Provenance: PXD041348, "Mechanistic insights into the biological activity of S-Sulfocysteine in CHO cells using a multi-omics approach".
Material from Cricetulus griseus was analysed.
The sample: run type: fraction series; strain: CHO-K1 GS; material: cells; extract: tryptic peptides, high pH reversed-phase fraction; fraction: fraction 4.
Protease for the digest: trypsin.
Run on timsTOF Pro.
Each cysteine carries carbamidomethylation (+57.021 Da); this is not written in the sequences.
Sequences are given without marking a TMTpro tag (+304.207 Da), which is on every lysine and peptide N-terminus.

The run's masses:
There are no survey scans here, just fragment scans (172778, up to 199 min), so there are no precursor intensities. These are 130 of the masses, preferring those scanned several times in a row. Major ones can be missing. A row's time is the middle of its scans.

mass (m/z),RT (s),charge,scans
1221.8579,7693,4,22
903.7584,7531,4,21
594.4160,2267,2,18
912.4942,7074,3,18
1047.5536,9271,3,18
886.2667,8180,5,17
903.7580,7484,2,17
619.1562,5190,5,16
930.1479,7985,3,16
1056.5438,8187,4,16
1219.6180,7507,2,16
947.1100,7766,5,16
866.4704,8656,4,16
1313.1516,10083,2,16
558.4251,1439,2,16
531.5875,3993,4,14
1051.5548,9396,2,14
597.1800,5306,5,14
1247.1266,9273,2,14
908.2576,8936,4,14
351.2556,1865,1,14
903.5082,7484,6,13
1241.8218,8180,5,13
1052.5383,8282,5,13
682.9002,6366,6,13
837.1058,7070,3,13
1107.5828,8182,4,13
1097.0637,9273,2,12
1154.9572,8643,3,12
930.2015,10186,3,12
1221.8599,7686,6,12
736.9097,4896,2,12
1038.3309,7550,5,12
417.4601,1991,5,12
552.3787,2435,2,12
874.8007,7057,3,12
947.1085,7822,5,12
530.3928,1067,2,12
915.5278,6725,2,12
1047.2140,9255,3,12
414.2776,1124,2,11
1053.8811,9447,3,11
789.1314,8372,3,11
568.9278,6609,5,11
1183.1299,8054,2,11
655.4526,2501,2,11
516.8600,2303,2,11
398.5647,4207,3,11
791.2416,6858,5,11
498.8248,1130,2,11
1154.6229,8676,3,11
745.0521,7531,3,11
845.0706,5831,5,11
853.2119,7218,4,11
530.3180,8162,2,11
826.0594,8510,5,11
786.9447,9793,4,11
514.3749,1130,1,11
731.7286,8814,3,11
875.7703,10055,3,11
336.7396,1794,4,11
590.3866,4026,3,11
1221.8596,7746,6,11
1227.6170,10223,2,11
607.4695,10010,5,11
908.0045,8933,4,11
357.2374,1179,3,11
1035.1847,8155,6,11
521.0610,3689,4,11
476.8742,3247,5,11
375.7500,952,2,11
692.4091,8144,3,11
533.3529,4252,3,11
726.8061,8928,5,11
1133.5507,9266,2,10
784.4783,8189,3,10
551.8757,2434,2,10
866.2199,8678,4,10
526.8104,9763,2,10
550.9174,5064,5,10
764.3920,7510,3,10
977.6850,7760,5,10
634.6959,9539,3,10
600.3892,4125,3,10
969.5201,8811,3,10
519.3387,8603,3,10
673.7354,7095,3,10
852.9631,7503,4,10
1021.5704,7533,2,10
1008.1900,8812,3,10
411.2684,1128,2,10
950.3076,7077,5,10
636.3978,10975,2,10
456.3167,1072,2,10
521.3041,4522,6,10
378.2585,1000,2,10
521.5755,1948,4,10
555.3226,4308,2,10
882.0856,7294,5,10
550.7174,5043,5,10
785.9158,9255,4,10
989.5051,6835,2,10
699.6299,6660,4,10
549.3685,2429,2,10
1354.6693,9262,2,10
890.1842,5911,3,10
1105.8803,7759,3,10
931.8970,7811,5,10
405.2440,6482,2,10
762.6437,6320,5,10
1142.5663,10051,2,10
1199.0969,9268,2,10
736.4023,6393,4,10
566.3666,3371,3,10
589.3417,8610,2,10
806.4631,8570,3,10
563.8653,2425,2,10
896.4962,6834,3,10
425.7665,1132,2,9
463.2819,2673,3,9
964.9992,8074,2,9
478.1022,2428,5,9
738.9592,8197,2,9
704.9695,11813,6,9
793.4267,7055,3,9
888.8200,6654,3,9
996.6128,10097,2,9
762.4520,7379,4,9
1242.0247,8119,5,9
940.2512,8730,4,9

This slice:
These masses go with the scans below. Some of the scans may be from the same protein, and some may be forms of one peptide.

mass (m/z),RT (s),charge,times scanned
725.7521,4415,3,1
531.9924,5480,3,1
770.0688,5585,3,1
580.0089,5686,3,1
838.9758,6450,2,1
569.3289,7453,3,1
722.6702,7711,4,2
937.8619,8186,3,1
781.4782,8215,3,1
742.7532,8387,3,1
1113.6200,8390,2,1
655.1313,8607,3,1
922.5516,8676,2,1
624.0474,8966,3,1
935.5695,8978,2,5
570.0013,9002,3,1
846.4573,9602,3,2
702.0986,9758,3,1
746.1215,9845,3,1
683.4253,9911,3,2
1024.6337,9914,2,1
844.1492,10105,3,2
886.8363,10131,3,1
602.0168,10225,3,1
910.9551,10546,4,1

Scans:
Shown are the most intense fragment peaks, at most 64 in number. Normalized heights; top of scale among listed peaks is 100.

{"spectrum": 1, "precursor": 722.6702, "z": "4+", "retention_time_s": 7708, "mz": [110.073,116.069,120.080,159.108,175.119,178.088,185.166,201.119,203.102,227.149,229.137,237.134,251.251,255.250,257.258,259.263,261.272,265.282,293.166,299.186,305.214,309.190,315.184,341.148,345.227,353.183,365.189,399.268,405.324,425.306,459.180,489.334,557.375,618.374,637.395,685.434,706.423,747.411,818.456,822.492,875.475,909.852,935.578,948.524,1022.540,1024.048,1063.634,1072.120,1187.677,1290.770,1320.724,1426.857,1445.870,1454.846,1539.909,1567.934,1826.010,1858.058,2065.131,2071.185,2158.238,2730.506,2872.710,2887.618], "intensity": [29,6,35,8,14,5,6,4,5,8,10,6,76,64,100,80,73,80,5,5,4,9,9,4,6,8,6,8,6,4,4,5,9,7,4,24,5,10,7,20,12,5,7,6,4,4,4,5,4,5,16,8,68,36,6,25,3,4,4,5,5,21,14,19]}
Peak identities: 175.12 [y1], 345.23 [y3], 557.38 [y5], 685.43 [y6], 822.49 [y7], 935.58 [y8], 1063.63 [y9], 1320.72 [y11], 489.33 [b2], 618.37 [b3], 747.41 [b4], 818.46 [b5], 875.48 [b6], 1022.54 [b7], 1454.85 [b8], 1567.93 [b9], 1426.86 [a8], 365.19 [int HQV], 637.40 [int GFK], 110.07 [immonium H], 120.08 [immonium F], 305.21 [cleaved tag]
Peptide candidates:
1. ALEEAGFKLPCQLHQVIVAR - 0.99

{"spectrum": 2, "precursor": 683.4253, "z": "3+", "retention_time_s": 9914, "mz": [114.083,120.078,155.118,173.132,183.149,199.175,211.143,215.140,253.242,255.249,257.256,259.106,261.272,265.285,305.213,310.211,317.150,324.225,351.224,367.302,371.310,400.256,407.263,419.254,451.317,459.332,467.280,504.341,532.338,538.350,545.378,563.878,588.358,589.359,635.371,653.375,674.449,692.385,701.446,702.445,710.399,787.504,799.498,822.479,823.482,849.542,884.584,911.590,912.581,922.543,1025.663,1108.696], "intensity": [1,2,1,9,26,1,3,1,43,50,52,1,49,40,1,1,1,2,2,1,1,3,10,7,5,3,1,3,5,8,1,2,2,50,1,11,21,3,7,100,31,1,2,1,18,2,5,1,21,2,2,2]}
Peak identities: 451.32 [y1], 538.35 [y2], 653.38 [y3], 710.40 [y4], 823.48 [y5], 922.54 [y6], 419.25 [b1], 532.34 [b2], 589.36 [b3], 702.45 [b4], 799.50 [b5], 912.58 [b6], 1025.66 [b7], 635.37 [y3-H2O], 692.39 [y4-H2O], 1108.70 [b8-H2O], 504.34 [a2], 674.45 [a4], 884.58 [a6], 183.15 [int IP-CO], 211.14 [int IP], 215.14 [int IT], 324.23 [int IPI], 305.21 [cleaved tag]
Peptide candidates:
1. NLGIPIITVLGDSK - 0.99

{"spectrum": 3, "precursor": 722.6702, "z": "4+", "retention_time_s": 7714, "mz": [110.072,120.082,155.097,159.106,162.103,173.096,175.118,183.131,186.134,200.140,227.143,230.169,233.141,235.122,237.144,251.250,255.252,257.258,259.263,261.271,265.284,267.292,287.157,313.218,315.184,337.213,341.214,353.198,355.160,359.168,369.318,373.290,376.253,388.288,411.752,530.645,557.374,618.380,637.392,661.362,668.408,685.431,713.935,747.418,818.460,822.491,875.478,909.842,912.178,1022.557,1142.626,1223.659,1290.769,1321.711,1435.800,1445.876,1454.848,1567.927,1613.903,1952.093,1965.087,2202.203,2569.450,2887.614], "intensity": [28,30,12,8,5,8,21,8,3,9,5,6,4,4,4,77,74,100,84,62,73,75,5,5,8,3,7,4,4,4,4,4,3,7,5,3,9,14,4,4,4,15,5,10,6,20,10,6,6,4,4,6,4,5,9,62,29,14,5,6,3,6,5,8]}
Same precursor as scan 1 and at about the same time. Recurring here: scan 1's b6, b7, b8, b9, y1, y5, y6 and y7.
Peak identities: 175.12 [y1], 557.37 [y5], 685.43 [y6], 822.49 [y7], 411.75 [y7^2], 1223.66 [y10], 376.25 [b1], 618.38 [b3], 747.42 [b4], 818.46 [b5], 875.48 [b6], 1022.56 [b7], 1454.85 [b8], 1567.93 [b9], 668.41 [y6-NH3], 110.07 [immonium H], 120.08 [immonium F]
Peptide candidates:
1. ALEEAGFKLPCQLHQVIVAR - 0.99

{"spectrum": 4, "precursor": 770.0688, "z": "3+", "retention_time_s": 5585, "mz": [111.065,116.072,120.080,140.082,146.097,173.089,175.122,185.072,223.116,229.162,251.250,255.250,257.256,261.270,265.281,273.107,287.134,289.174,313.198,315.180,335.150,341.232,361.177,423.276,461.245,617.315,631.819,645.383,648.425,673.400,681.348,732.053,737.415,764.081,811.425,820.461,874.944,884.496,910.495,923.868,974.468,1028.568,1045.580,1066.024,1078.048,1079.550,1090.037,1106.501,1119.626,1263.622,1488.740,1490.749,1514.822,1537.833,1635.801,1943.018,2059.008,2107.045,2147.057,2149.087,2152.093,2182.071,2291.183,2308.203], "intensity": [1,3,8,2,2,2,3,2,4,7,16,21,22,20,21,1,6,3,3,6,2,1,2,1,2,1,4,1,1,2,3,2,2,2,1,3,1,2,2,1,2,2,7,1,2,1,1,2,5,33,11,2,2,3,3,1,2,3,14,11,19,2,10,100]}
Peak identities: 175.12 [y1], 461.25 [y5], 673.40 [y7], 820.46 [y8], 1045.58 [y10], 1263.62 [b8], 1488.74 [b10], 1635.80 [b11], 874.94 [b12^2], 1028.57 [y10-NH3], 764.08 [prec-H2O^3], 2308.20 [prec], 120.08 [immonium F]
Peptide candidates:
1. RPTEICSDPQFIVGGATR - 0.90

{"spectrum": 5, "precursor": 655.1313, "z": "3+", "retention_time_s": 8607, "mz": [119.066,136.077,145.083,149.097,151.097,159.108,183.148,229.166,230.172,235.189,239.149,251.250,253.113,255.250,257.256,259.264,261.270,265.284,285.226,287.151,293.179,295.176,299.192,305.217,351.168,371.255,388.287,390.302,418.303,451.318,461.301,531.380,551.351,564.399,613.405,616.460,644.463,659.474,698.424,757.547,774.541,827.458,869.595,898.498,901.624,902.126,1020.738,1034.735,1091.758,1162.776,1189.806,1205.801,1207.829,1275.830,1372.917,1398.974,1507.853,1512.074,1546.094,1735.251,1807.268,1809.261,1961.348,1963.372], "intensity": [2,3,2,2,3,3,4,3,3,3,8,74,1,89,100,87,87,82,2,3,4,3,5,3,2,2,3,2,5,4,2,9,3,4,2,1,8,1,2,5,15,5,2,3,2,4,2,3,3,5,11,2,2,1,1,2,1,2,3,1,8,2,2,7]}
Peak identities: 451.32 [y1], 564.40 [y2], 774.54 [y4], 1546.09 [y8], 418.30 [b1], 531.38 [b2], 644.46 [b3], 757.55 [b4], 659.47 [y3-H2O], 1189.81 [y5-NH3], 390.30 [a1], 616.46 [a3], 1963.37 [prec]
Peptide candidates:
1. IILLKPIIK - 0.90

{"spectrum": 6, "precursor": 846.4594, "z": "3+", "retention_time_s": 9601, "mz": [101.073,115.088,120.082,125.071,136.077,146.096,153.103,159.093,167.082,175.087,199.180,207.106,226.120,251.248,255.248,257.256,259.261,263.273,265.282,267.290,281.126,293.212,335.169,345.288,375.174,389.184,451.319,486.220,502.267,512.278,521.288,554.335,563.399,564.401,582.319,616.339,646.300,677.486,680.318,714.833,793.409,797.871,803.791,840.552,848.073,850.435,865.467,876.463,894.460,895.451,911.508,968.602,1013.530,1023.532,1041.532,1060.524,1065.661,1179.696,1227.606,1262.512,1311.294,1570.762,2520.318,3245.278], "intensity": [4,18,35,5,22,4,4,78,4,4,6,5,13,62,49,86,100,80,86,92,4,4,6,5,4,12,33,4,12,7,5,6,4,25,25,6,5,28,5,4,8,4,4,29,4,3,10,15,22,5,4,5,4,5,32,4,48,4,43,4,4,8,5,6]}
Peak identities: 451.32 [y1], 564.40 [y2], 677.49 [y3], 840.55 [y4], 968.60 [y5], 1065.66 [y6], 1179.70 [y7], 582.32 [b2], 793.41 [b4], 894.46 [b5], 1041.53 [b6], 1227.61 [b7], 1013.53 [a6], 502.27 [int PQYL], 646.30 [int PNTFW], 120.08 [immonium F], 136.08 [immonium Y], 159.09 [immonium W]
Peptide candidates:
1. NYPNTFWMNPQYLIK - 0.99

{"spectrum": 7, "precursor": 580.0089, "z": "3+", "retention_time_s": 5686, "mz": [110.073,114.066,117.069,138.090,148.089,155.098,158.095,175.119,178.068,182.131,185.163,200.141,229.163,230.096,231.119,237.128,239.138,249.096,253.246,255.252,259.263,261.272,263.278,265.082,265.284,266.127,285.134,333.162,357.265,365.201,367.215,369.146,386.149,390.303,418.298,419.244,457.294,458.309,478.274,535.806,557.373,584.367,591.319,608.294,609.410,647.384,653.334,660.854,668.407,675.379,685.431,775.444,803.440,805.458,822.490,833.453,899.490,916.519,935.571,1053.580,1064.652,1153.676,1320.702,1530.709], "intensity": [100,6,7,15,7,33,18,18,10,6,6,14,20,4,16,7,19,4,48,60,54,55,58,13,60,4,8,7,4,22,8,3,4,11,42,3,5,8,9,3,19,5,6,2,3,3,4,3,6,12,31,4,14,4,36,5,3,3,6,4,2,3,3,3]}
Against scan 1, this peptide measures about 1149.65 Da lighter. Shared peaks include scan 1's y1, y5, y6, y7, y8 and y11. Moved by the same mass: scan 1's b9 to 418.30 (b1 here).
Peak identities: 175.12 [y1], 458.31 [y4], 557.37 [y5], 685.43 [y6], 822.49 [y7], 935.57 [y8], 1320.70 [y11], 660.85 [y11^2], 418.30 [b1], 675.38 [b3], 803.44 [b4], 916.52 [b5], 1053.58 [b6], 591.32 [b7^2], 158.10 [y1-NH3], 668.41 [y6-NH3], 805.46 [y7-NH3], 899.49 [b5-NH3], 390.30 [a1], 647.38 [a3], 775.44 [a4], 386.15 [int PCQ], 478.27 [int LHQV], 110.07 [immonium H]
Peptide candidates:
1. LPCQLHQVIVAR - 0.99

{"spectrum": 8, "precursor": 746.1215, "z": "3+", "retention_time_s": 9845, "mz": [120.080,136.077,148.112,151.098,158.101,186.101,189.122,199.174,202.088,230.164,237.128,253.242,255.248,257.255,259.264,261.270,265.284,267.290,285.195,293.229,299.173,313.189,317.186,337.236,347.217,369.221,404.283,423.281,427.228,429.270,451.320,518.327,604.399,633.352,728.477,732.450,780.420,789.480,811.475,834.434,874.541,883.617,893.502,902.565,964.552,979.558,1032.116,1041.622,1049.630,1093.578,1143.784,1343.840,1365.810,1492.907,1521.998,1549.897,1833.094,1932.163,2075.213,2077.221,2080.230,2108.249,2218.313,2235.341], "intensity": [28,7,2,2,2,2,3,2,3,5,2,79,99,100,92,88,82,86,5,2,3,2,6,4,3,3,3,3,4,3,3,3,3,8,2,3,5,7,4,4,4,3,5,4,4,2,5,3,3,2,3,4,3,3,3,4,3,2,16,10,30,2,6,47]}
Peak identities: 451.32 [y1], 883.62 [y2], 1143.78 [y4], 1343.84 [y6], 1833.09 [y10], 404.28 [b1], 518.33 [b2], 633.35 [b3], 780.42 [b4], 893.50 [b5], 964.55 [b6], 1093.58 [b7], 120.08 [immonium F]
Peptide candidates:
1. VNDFLAEIFKK - 0.90

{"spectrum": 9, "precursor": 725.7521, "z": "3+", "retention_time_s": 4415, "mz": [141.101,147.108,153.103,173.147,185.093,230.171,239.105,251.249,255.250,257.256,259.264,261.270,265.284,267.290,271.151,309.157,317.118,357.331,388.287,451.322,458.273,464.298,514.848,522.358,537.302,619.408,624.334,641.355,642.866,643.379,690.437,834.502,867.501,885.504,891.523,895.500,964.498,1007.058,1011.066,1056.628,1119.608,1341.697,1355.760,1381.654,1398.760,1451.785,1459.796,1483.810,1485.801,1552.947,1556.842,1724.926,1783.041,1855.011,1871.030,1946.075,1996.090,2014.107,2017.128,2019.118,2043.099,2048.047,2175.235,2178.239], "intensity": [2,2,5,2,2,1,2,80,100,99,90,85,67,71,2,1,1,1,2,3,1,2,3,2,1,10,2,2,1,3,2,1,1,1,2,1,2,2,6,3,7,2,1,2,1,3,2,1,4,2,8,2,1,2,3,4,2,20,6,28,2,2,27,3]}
Peak identities: 451.32 [y1], 522.36 [y2], 619.41 [y3], 690.44 [y4], 834.50 [y6], 891.52 [y7], 1119.61 [y9], 885.50 [y12^2], 537.30 [b2], 624.33 [b3], 1056.63 [b4], 642.87 [b6^2], 1398.76 [b8], 1485.80 [b9], 1556.84 [b10], 1724.93 [b12], 2175.24 [prec]
Peptide candidates:
1. TMSKPMGGSAPAK - 0.90

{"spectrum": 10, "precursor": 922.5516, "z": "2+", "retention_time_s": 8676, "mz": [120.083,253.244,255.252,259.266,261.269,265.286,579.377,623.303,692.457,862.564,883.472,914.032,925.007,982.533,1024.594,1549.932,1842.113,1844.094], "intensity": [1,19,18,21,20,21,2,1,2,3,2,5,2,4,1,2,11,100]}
Peak identities: 579.38 [y2], 692.46 [y3], 862.56 [y5], 623.30 [b3], 883.47 [b5], 982.53 [b6], 914.03 [prec-NH3^2], 1844.09 [prec], 120.08 [immonium F]
Peptide candidates:
1. GCTFLVGLIQK - 0.90

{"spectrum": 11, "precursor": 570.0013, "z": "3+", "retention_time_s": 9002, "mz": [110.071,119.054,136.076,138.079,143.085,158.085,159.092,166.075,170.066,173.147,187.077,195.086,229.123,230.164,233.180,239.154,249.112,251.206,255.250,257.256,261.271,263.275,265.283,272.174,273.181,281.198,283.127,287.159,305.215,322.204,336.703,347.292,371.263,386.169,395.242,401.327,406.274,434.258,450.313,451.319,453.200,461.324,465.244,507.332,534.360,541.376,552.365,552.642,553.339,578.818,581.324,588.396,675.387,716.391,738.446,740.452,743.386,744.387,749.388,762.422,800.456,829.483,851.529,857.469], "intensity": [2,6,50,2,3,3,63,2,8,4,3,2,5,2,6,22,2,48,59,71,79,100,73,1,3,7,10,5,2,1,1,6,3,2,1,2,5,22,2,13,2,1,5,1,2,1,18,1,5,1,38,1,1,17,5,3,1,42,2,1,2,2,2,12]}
Peak identities: 451.32 [y1], 552.37 [y2], 738.45 [y3], 851.53 [y4], 434.26 [b1], 581.32 [b2], 744.39 [b3], 857.47 [b4], 534.36 [y2-H2O], 716.39 [a3], 136.08 [immonium Y], 159.09 [immonium W], 305.22 [cleaved tag]
Peptide candidates:
1. EFYILWTK - 0.99

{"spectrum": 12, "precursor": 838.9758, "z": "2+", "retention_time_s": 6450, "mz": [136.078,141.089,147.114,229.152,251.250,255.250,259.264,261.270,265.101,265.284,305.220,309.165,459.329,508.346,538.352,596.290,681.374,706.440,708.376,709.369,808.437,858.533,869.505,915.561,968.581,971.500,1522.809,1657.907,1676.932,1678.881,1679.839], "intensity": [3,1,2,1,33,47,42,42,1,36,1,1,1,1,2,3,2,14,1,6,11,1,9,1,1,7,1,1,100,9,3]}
Peak identities: 538.35 [y2], 706.44 [y4], 869.51 [y5], 968.58 [y6], 596.29 [b2], 709.37 [b3], 808.44 [b4], 971.50 [b5], 681.37 [a3], 1676.93 [prec], 136.08 [immonium Y]
Peptide candidates:
1. MCLVYPASK - 0.90

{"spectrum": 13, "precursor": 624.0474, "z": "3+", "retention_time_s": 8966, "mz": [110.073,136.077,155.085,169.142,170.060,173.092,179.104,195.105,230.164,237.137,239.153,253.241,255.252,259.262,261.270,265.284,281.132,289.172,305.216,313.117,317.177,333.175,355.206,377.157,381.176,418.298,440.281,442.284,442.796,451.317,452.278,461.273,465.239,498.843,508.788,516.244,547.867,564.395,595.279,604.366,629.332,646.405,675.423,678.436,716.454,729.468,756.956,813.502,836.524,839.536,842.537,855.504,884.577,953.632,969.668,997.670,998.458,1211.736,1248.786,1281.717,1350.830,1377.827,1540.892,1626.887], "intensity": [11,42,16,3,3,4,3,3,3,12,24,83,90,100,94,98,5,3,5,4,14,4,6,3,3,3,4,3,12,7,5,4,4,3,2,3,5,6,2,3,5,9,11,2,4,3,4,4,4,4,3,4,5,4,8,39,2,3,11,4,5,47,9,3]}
Peak identities: 452.28 [b1], 884.58 [b2], 442.80 [b2^2], 997.67 [b3], 547.87 [b4^2], 1248.79 [b6], 1377.83 [b7], 1540.89 [b8], 969.67 [a3], 381.18 [int PPGE], 136.08 [immonium Y]
Peptide candidates:
1. FKLPPGEYIVV - 0.99

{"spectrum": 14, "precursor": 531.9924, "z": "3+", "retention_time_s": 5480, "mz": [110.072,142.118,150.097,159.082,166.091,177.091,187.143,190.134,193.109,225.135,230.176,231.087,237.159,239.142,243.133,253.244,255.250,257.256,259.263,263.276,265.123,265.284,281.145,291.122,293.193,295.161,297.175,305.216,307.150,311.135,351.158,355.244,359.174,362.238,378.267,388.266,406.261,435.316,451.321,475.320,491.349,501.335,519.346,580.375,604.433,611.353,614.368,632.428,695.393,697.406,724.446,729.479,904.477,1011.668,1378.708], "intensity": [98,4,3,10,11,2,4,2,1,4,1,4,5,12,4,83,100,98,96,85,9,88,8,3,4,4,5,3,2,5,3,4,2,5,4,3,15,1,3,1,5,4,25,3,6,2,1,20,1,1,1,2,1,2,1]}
Peak identities: 451.32 [y1], 611.35 [y2], 724.45 [y3], 406.26 [b1], 519.35 [b2], 632.43 [b3], 501.34 [b2-H2O], 378.27 [a1], 491.35 [a2], 604.43 [a3], 110.07 [immonium H], 305.22 [cleaved tag]
Peptide candidates:
1. TLLHTLCK - 0.99

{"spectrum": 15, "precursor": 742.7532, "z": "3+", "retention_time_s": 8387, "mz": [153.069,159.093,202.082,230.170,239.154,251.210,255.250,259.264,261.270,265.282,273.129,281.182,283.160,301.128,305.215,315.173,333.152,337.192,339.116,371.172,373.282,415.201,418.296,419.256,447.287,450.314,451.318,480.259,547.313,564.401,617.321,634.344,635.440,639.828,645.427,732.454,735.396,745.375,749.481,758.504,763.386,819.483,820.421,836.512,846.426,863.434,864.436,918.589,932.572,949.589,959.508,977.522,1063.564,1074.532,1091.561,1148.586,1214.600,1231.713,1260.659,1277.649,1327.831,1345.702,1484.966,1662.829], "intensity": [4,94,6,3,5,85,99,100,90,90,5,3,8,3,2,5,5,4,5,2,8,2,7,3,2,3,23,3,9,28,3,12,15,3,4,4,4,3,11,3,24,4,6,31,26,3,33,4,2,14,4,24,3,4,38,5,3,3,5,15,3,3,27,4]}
Peak identities: 451.32 [y1], 564.40 [y2], 635.44 [y3], 749.48 [y4], 836.51 [y5], 949.59 [y6], 419.26 [b1], 547.31 [b2], 634.34 [b3], 763.39 [b4], 864.44 [b5], 977.52 [b6], 1091.56 [b7], 1277.65 [b8], 1662.83 [b12], 732.45 [y4-NH3], 819.48 [y5-NH3], 932.57 [y6-NH3], 1231.71 [y8-H2O], 617.32 [b3-NH3], 745.38 [b4-H2O], 846.43 [b5-H2O], 959.51 [b6-H2O], 1074.53 [b7-NH3], 735.40 [a4], 1063.56 [a7], 202.08 [int SN], 301.13 [int NW], 159.09 [immonium W], 305.22 [cleaved tag]
Peptide candidates:
1. NQSETLNWLSNAIK - 0.99

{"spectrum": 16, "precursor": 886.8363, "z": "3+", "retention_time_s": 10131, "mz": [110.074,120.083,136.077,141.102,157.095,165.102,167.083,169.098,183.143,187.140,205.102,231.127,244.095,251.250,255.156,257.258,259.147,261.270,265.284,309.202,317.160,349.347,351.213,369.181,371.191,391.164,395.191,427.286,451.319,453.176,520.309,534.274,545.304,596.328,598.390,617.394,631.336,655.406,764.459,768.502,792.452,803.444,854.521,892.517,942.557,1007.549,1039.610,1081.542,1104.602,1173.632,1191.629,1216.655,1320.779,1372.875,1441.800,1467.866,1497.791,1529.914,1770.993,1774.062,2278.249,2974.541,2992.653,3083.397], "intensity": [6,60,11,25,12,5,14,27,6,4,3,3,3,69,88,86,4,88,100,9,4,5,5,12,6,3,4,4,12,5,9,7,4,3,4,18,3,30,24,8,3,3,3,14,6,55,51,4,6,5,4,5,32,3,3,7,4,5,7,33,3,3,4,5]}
Peak identities: 451.32 [y1], 598.39 [y2], 655.41 [y3], 768.50 [y4], 942.56 [y6], 1039.61 [y7], 520.31 [y7^2], 1320.78 [y10], 1467.87 [y11], 617.39 [b4], 764.46 [b5], 892.52 [b6], 1007.55 [b7], 1104.60 [b8], 1191.63 [b9], 1173.63 [b9-H2O], 391.16 [int FQD], 120.08 [immonium F]
Peptide candidates:
1. AGALFQDPSFPALPSSLGFK - 0.99

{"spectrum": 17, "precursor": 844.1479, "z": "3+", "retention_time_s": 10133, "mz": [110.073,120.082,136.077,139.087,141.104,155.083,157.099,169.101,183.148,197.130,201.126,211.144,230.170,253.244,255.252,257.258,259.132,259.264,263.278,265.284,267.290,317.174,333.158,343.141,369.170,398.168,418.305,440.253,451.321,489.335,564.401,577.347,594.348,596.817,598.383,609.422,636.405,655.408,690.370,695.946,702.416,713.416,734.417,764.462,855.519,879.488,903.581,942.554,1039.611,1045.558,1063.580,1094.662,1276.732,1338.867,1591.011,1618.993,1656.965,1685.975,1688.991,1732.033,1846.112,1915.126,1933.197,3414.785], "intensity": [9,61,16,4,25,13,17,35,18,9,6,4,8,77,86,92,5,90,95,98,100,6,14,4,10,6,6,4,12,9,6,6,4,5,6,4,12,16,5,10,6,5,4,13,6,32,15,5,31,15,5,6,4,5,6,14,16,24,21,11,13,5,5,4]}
Against scan 16, this peptide measures about 128.07 Da lighter. The peaks in common include scan 16's y1, y2, y3, y6 and y7. Moved by the same mass: that scan's b4 to 489.34 (b2 here), b5 to 636.41 (b3 here), b6 to 764.46 (b4 here), b7 to 879.49 (b5 here), b9 to 1063.58 (b7 here).
Peak identities: 451.32 [y1], 598.38 [y2], 655.41 [y3], 855.52 [y5], 942.55 [y6], 1039.61 [y7], 734.42 [y11^2], 489.34 [b2], 636.41 [b3], 764.46 [b4], 879.49 [b5], 1063.58 [b7], 1045.56 [b7-H2O], 120.08 [immonium F]
Peptide candidates:
1. ALFQDPSFPALPSSLGFK - 0.99

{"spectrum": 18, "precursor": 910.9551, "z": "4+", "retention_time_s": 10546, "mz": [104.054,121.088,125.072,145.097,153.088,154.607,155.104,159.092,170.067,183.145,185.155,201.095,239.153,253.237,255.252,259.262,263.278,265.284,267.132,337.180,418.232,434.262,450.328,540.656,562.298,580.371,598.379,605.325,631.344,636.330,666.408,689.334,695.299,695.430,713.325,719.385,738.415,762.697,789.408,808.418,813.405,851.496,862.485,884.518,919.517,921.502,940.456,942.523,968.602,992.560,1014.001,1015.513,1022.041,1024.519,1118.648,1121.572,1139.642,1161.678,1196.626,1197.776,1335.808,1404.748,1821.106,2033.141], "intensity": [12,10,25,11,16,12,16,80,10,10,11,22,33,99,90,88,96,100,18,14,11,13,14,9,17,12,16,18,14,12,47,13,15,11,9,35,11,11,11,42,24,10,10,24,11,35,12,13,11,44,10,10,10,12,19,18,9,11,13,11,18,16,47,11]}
Peak identities: 666.41 [y3], 884.52 [y5], 434.26 [b1], 636.33 [b3], 808.42 [b5], 921.50 [b6], 992.56 [b7], 1121.57 [b8], 1014.00 [y15-H2O^2], 719.39 [b4-H2O], 713.33 [int PWTAEQ], 104.05 [immonium M], 159.09 [immonium W]
Peptide candidates:
1. EAMTAIAEACMLPWTAEQVMSMAFSQK - 0.90

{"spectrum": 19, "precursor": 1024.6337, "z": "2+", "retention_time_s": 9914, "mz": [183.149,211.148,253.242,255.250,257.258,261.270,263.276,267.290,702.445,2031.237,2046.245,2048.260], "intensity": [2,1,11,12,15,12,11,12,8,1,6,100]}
Peak identities: 702.45 [b4], 2048.26 [prec]
Peptide candidates:
1. NLGIPIITVLGDSK - 0.60

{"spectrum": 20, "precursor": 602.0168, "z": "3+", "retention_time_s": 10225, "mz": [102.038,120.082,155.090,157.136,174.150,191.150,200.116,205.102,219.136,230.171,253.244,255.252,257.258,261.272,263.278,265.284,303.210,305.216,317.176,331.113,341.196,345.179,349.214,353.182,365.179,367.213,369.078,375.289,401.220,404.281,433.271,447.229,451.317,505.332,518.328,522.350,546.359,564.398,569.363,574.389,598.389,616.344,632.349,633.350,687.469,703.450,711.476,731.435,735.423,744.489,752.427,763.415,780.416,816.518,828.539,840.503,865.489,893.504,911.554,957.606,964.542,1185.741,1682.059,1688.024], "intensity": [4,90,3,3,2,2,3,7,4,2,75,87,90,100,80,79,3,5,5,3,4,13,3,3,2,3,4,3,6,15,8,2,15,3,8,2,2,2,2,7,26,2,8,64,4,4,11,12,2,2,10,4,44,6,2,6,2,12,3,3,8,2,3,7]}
Relative to scan 8, the neutral mass is about 432.31 Da lighter. Recurring here: that scan's b1, b2, b3, b4, b5, b6 and y1. Shifted by that mass: scan 8's y4 to 711.48 (y3 here).
Peak identities: 451.32 [y1], 598.39 [y2], 711.48 [y3], 840.50 [y4], 911.55 [y5], 404.28 [b1], 518.33 [b2], 633.35 [b3], 780.42 [b4], 893.50 [b5], 964.54 [b6], 752.43 [a4], 120.08 [immonium F], 305.22 [cleaved tag]
Peptide candidates:
1. VNDFLAEIFK - 0.99

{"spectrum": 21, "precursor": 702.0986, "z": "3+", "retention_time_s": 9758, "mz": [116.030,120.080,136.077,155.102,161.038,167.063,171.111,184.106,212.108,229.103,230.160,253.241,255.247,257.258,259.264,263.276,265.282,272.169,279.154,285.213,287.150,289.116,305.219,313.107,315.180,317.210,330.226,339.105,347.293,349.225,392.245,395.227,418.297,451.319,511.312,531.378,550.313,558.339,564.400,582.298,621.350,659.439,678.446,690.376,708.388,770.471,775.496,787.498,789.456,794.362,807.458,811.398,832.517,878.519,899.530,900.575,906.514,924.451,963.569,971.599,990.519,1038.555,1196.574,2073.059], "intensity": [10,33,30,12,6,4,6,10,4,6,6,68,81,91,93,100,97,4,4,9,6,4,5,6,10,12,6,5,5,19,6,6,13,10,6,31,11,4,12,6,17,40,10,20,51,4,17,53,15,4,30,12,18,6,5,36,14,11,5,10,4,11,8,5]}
Peak identities: 451.32 [y1], 564.40 [y2], 678.45 [y3], 775.50 [y4], 832.52 [y5], 418.30 [b1], 531.38 [b2], 659.44 [b3], 787.50 [b4], 900.58 [b5], 770.47 [b4-NH3]
Peptide candidates:
1. ILQQLAVAMGPNIK - 0.99

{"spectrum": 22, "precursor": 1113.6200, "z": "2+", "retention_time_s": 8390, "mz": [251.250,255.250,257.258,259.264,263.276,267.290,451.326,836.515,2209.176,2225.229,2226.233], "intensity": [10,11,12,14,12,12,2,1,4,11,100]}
Peak identities: 451.33 [y1], 836.52 [y5], 2226.23 [prec]
Peptide candidates:
1. NQSETLNWLSNAIK - 0.60

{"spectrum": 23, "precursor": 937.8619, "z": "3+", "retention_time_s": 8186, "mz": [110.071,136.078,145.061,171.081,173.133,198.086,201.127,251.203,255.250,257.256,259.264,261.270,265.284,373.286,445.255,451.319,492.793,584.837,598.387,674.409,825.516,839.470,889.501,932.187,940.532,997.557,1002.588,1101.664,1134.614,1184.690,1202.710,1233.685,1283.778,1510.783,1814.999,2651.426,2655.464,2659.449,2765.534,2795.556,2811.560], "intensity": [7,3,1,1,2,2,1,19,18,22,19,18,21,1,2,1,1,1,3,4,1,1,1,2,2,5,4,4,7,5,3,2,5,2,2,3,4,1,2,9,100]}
Peak identities: 451.32 [y1], 598.39 [y2], 825.52 [y4], 940.53 [y5], 997.56 [y6], 1134.61 [y7], 1233.69 [y8], 1510.78 [y10], 674.41 [b4], 889.50 [b6], 1002.59 [b7], 1101.66 [b8], 1202.71 [b9], 1815.00 [b14], 1184.69 [b9-H2O], 1283.78 [b10-H2O], 932.19 [prec-NH3^3], 2811.56 [prec], 110.07 [immonium H], 136.08 [immonium Y]
Peptide candidates:
1. NAALNTIVTVYNVHGDQVFK - 0.99

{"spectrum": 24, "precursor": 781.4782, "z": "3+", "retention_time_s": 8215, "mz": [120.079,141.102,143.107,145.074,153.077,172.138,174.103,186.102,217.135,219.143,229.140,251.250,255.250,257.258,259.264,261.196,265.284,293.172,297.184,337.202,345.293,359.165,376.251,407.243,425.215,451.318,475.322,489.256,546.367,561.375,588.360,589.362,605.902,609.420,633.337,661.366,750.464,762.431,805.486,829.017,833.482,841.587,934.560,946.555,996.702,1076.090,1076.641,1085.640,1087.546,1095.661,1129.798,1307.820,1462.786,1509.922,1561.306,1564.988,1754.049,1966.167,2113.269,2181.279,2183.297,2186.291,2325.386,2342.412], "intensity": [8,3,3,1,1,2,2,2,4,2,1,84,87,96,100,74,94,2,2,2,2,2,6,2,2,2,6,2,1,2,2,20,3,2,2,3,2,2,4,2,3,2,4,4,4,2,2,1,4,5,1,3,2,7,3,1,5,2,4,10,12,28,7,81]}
Peak identities: 451.32 [y1], 996.70 [y3], 605.90 [y5^2], 829.02 [y9^2], 1754.05 [y10], 934.56 [y11^2], 376.25 [b1], 475.32 [b2], 589.36 [b3], 833.48 [b5], 946.56 [b6], 1307.82 [y6-H2O], 561.38 [a3], 805.49 [a5], 2342.41 [prec], 120.08 [immonium F]
Peptide candidates:
1. AVNPFLADVDKLK - 0.90

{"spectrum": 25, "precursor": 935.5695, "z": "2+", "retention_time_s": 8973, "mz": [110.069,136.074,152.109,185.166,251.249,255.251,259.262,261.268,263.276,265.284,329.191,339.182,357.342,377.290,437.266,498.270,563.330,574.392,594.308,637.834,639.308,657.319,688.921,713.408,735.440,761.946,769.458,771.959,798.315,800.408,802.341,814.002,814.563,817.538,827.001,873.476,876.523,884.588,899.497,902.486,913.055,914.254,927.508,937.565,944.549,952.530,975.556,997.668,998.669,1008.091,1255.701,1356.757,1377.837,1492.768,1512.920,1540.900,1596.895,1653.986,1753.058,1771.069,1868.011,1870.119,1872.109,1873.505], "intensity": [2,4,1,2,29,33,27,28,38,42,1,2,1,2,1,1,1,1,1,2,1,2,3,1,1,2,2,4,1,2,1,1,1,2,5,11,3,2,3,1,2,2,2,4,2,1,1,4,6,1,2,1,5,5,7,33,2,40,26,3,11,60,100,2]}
Same neutral mass as scan 13, in a different charge state and at about the same time. The peaks in common include scan 13's b2, b3, b7 and b8.
Peak identities: 873.48 [y8], 884.59 [b2], 997.67 [b3], 1377.84 [b7], 1540.90 [b8], 1653.99 [b9], 1753.06 [b10], 761.95 [b8-H2O^2], 136.07 [immonium Y]
Peptide candidates:
1. FKLPPGEYIVV - 0.99

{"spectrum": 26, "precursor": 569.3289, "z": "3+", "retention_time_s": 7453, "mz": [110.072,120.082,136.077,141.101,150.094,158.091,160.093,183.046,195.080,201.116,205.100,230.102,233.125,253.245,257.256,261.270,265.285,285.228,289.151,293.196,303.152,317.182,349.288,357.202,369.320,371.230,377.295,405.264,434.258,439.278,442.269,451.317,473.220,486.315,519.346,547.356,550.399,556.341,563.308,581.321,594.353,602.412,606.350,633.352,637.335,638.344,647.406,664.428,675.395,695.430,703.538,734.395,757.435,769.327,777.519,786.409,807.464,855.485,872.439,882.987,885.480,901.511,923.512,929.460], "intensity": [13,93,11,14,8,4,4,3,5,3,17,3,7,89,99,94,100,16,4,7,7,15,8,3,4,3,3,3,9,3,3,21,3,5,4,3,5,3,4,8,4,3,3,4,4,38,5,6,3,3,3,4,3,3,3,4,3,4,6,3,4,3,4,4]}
Peak identities: 451.32 [y1], 550.40 [y2], 664.43 [y3], 777.52 [y4], 434.26 [b1], 581.32 [b2], 638.34 [b3], 872.44 [b5], 929.46 [b6], 647.41 [y3-NH3], 563.31 [b2-H2O], 120.08 [immonium F]
Peptide candidates:
1. EFGFSGLNVK - 0.99

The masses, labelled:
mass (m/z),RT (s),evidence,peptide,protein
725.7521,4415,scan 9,TMSKPMGGSAPAK,Ckap5
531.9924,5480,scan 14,TLLHTLCK,Ckap5
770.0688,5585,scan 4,RPTEICSDPQFIVGGATR,Capn2
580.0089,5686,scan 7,LPCQLHQVIVAR,Capn2
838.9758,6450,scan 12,MCLVYPASK,Ckap5
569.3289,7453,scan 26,EFGFSGLNVK,Ckap5
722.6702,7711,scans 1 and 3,ALEEAGFKLPCQLHQVIVAR,Capn2
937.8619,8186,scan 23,NAALNTIVTVYNVHGDQVFK,Ckap5
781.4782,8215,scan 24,AVNPFLADVDKLK,Ckap5
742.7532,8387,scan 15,NQSETLNWLSNAIK,Ckap5
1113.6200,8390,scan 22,NQSETLNWLSNAIK (uncertain),"Ckap5, if the peptide is right"
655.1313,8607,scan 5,IILLKPIIK,Ckap5
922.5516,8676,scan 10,GCTFLVGLIQK,Capn2
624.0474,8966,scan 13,FKLPPGEYIVV,Capn2
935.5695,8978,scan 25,FKLPPGEYIVV,Capn2
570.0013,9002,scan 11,EFYILWTK,Capn2
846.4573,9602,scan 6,NYPNTFWMNPQYLIK,Capn2
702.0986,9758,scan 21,ILQQLAVAMGPNIK,Ckap5
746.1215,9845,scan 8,VNDFLAEIFKK,Ckap5
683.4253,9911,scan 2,NLGIPIITVLGDSK,Ckap5
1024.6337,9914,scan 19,NLGIPIITVLGDSK (uncertain),"Ckap5, if the peptide is right"
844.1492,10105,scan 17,ALFQDPSFPALPSSLGFK,Capn2
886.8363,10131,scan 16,AGALFQDPSFPALPSSLGFK,Capn2
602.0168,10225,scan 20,VNDFLAEIFK,Ckap5
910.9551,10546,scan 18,EAMTAIAEACMLPWTAEQVMSMAFSQK,Ckap5

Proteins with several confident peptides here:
- Scans 1, 3, 4, 6, 7, 10, 11, 13, 16, 17 and 25: 9 peptides of Calpain-2 catalytic subunit (Capn2, A0A8C2N0P3). These scans cover residues 42-61, 77-94, 376-390, 404-414, 473-483, 594-601 and 628-647 of its 705 residues.
- Scans 2, 5, 8, 9, 12, 14, 15, 18, 20, 21, 23, 24 and 26: 13 peptides of Cytoskeleton-associated protein 5 (Ckap5, A0A8C2M2M6). These scans cover residues 159-167, 474-486, 701-727, 731-754, 923-936, 941-954, 1090-1102, 1316-1324, 1384-1403, 1762-1769 and 1829-1839 of its 2032 residues. Scans 19 and 22 may belong here too.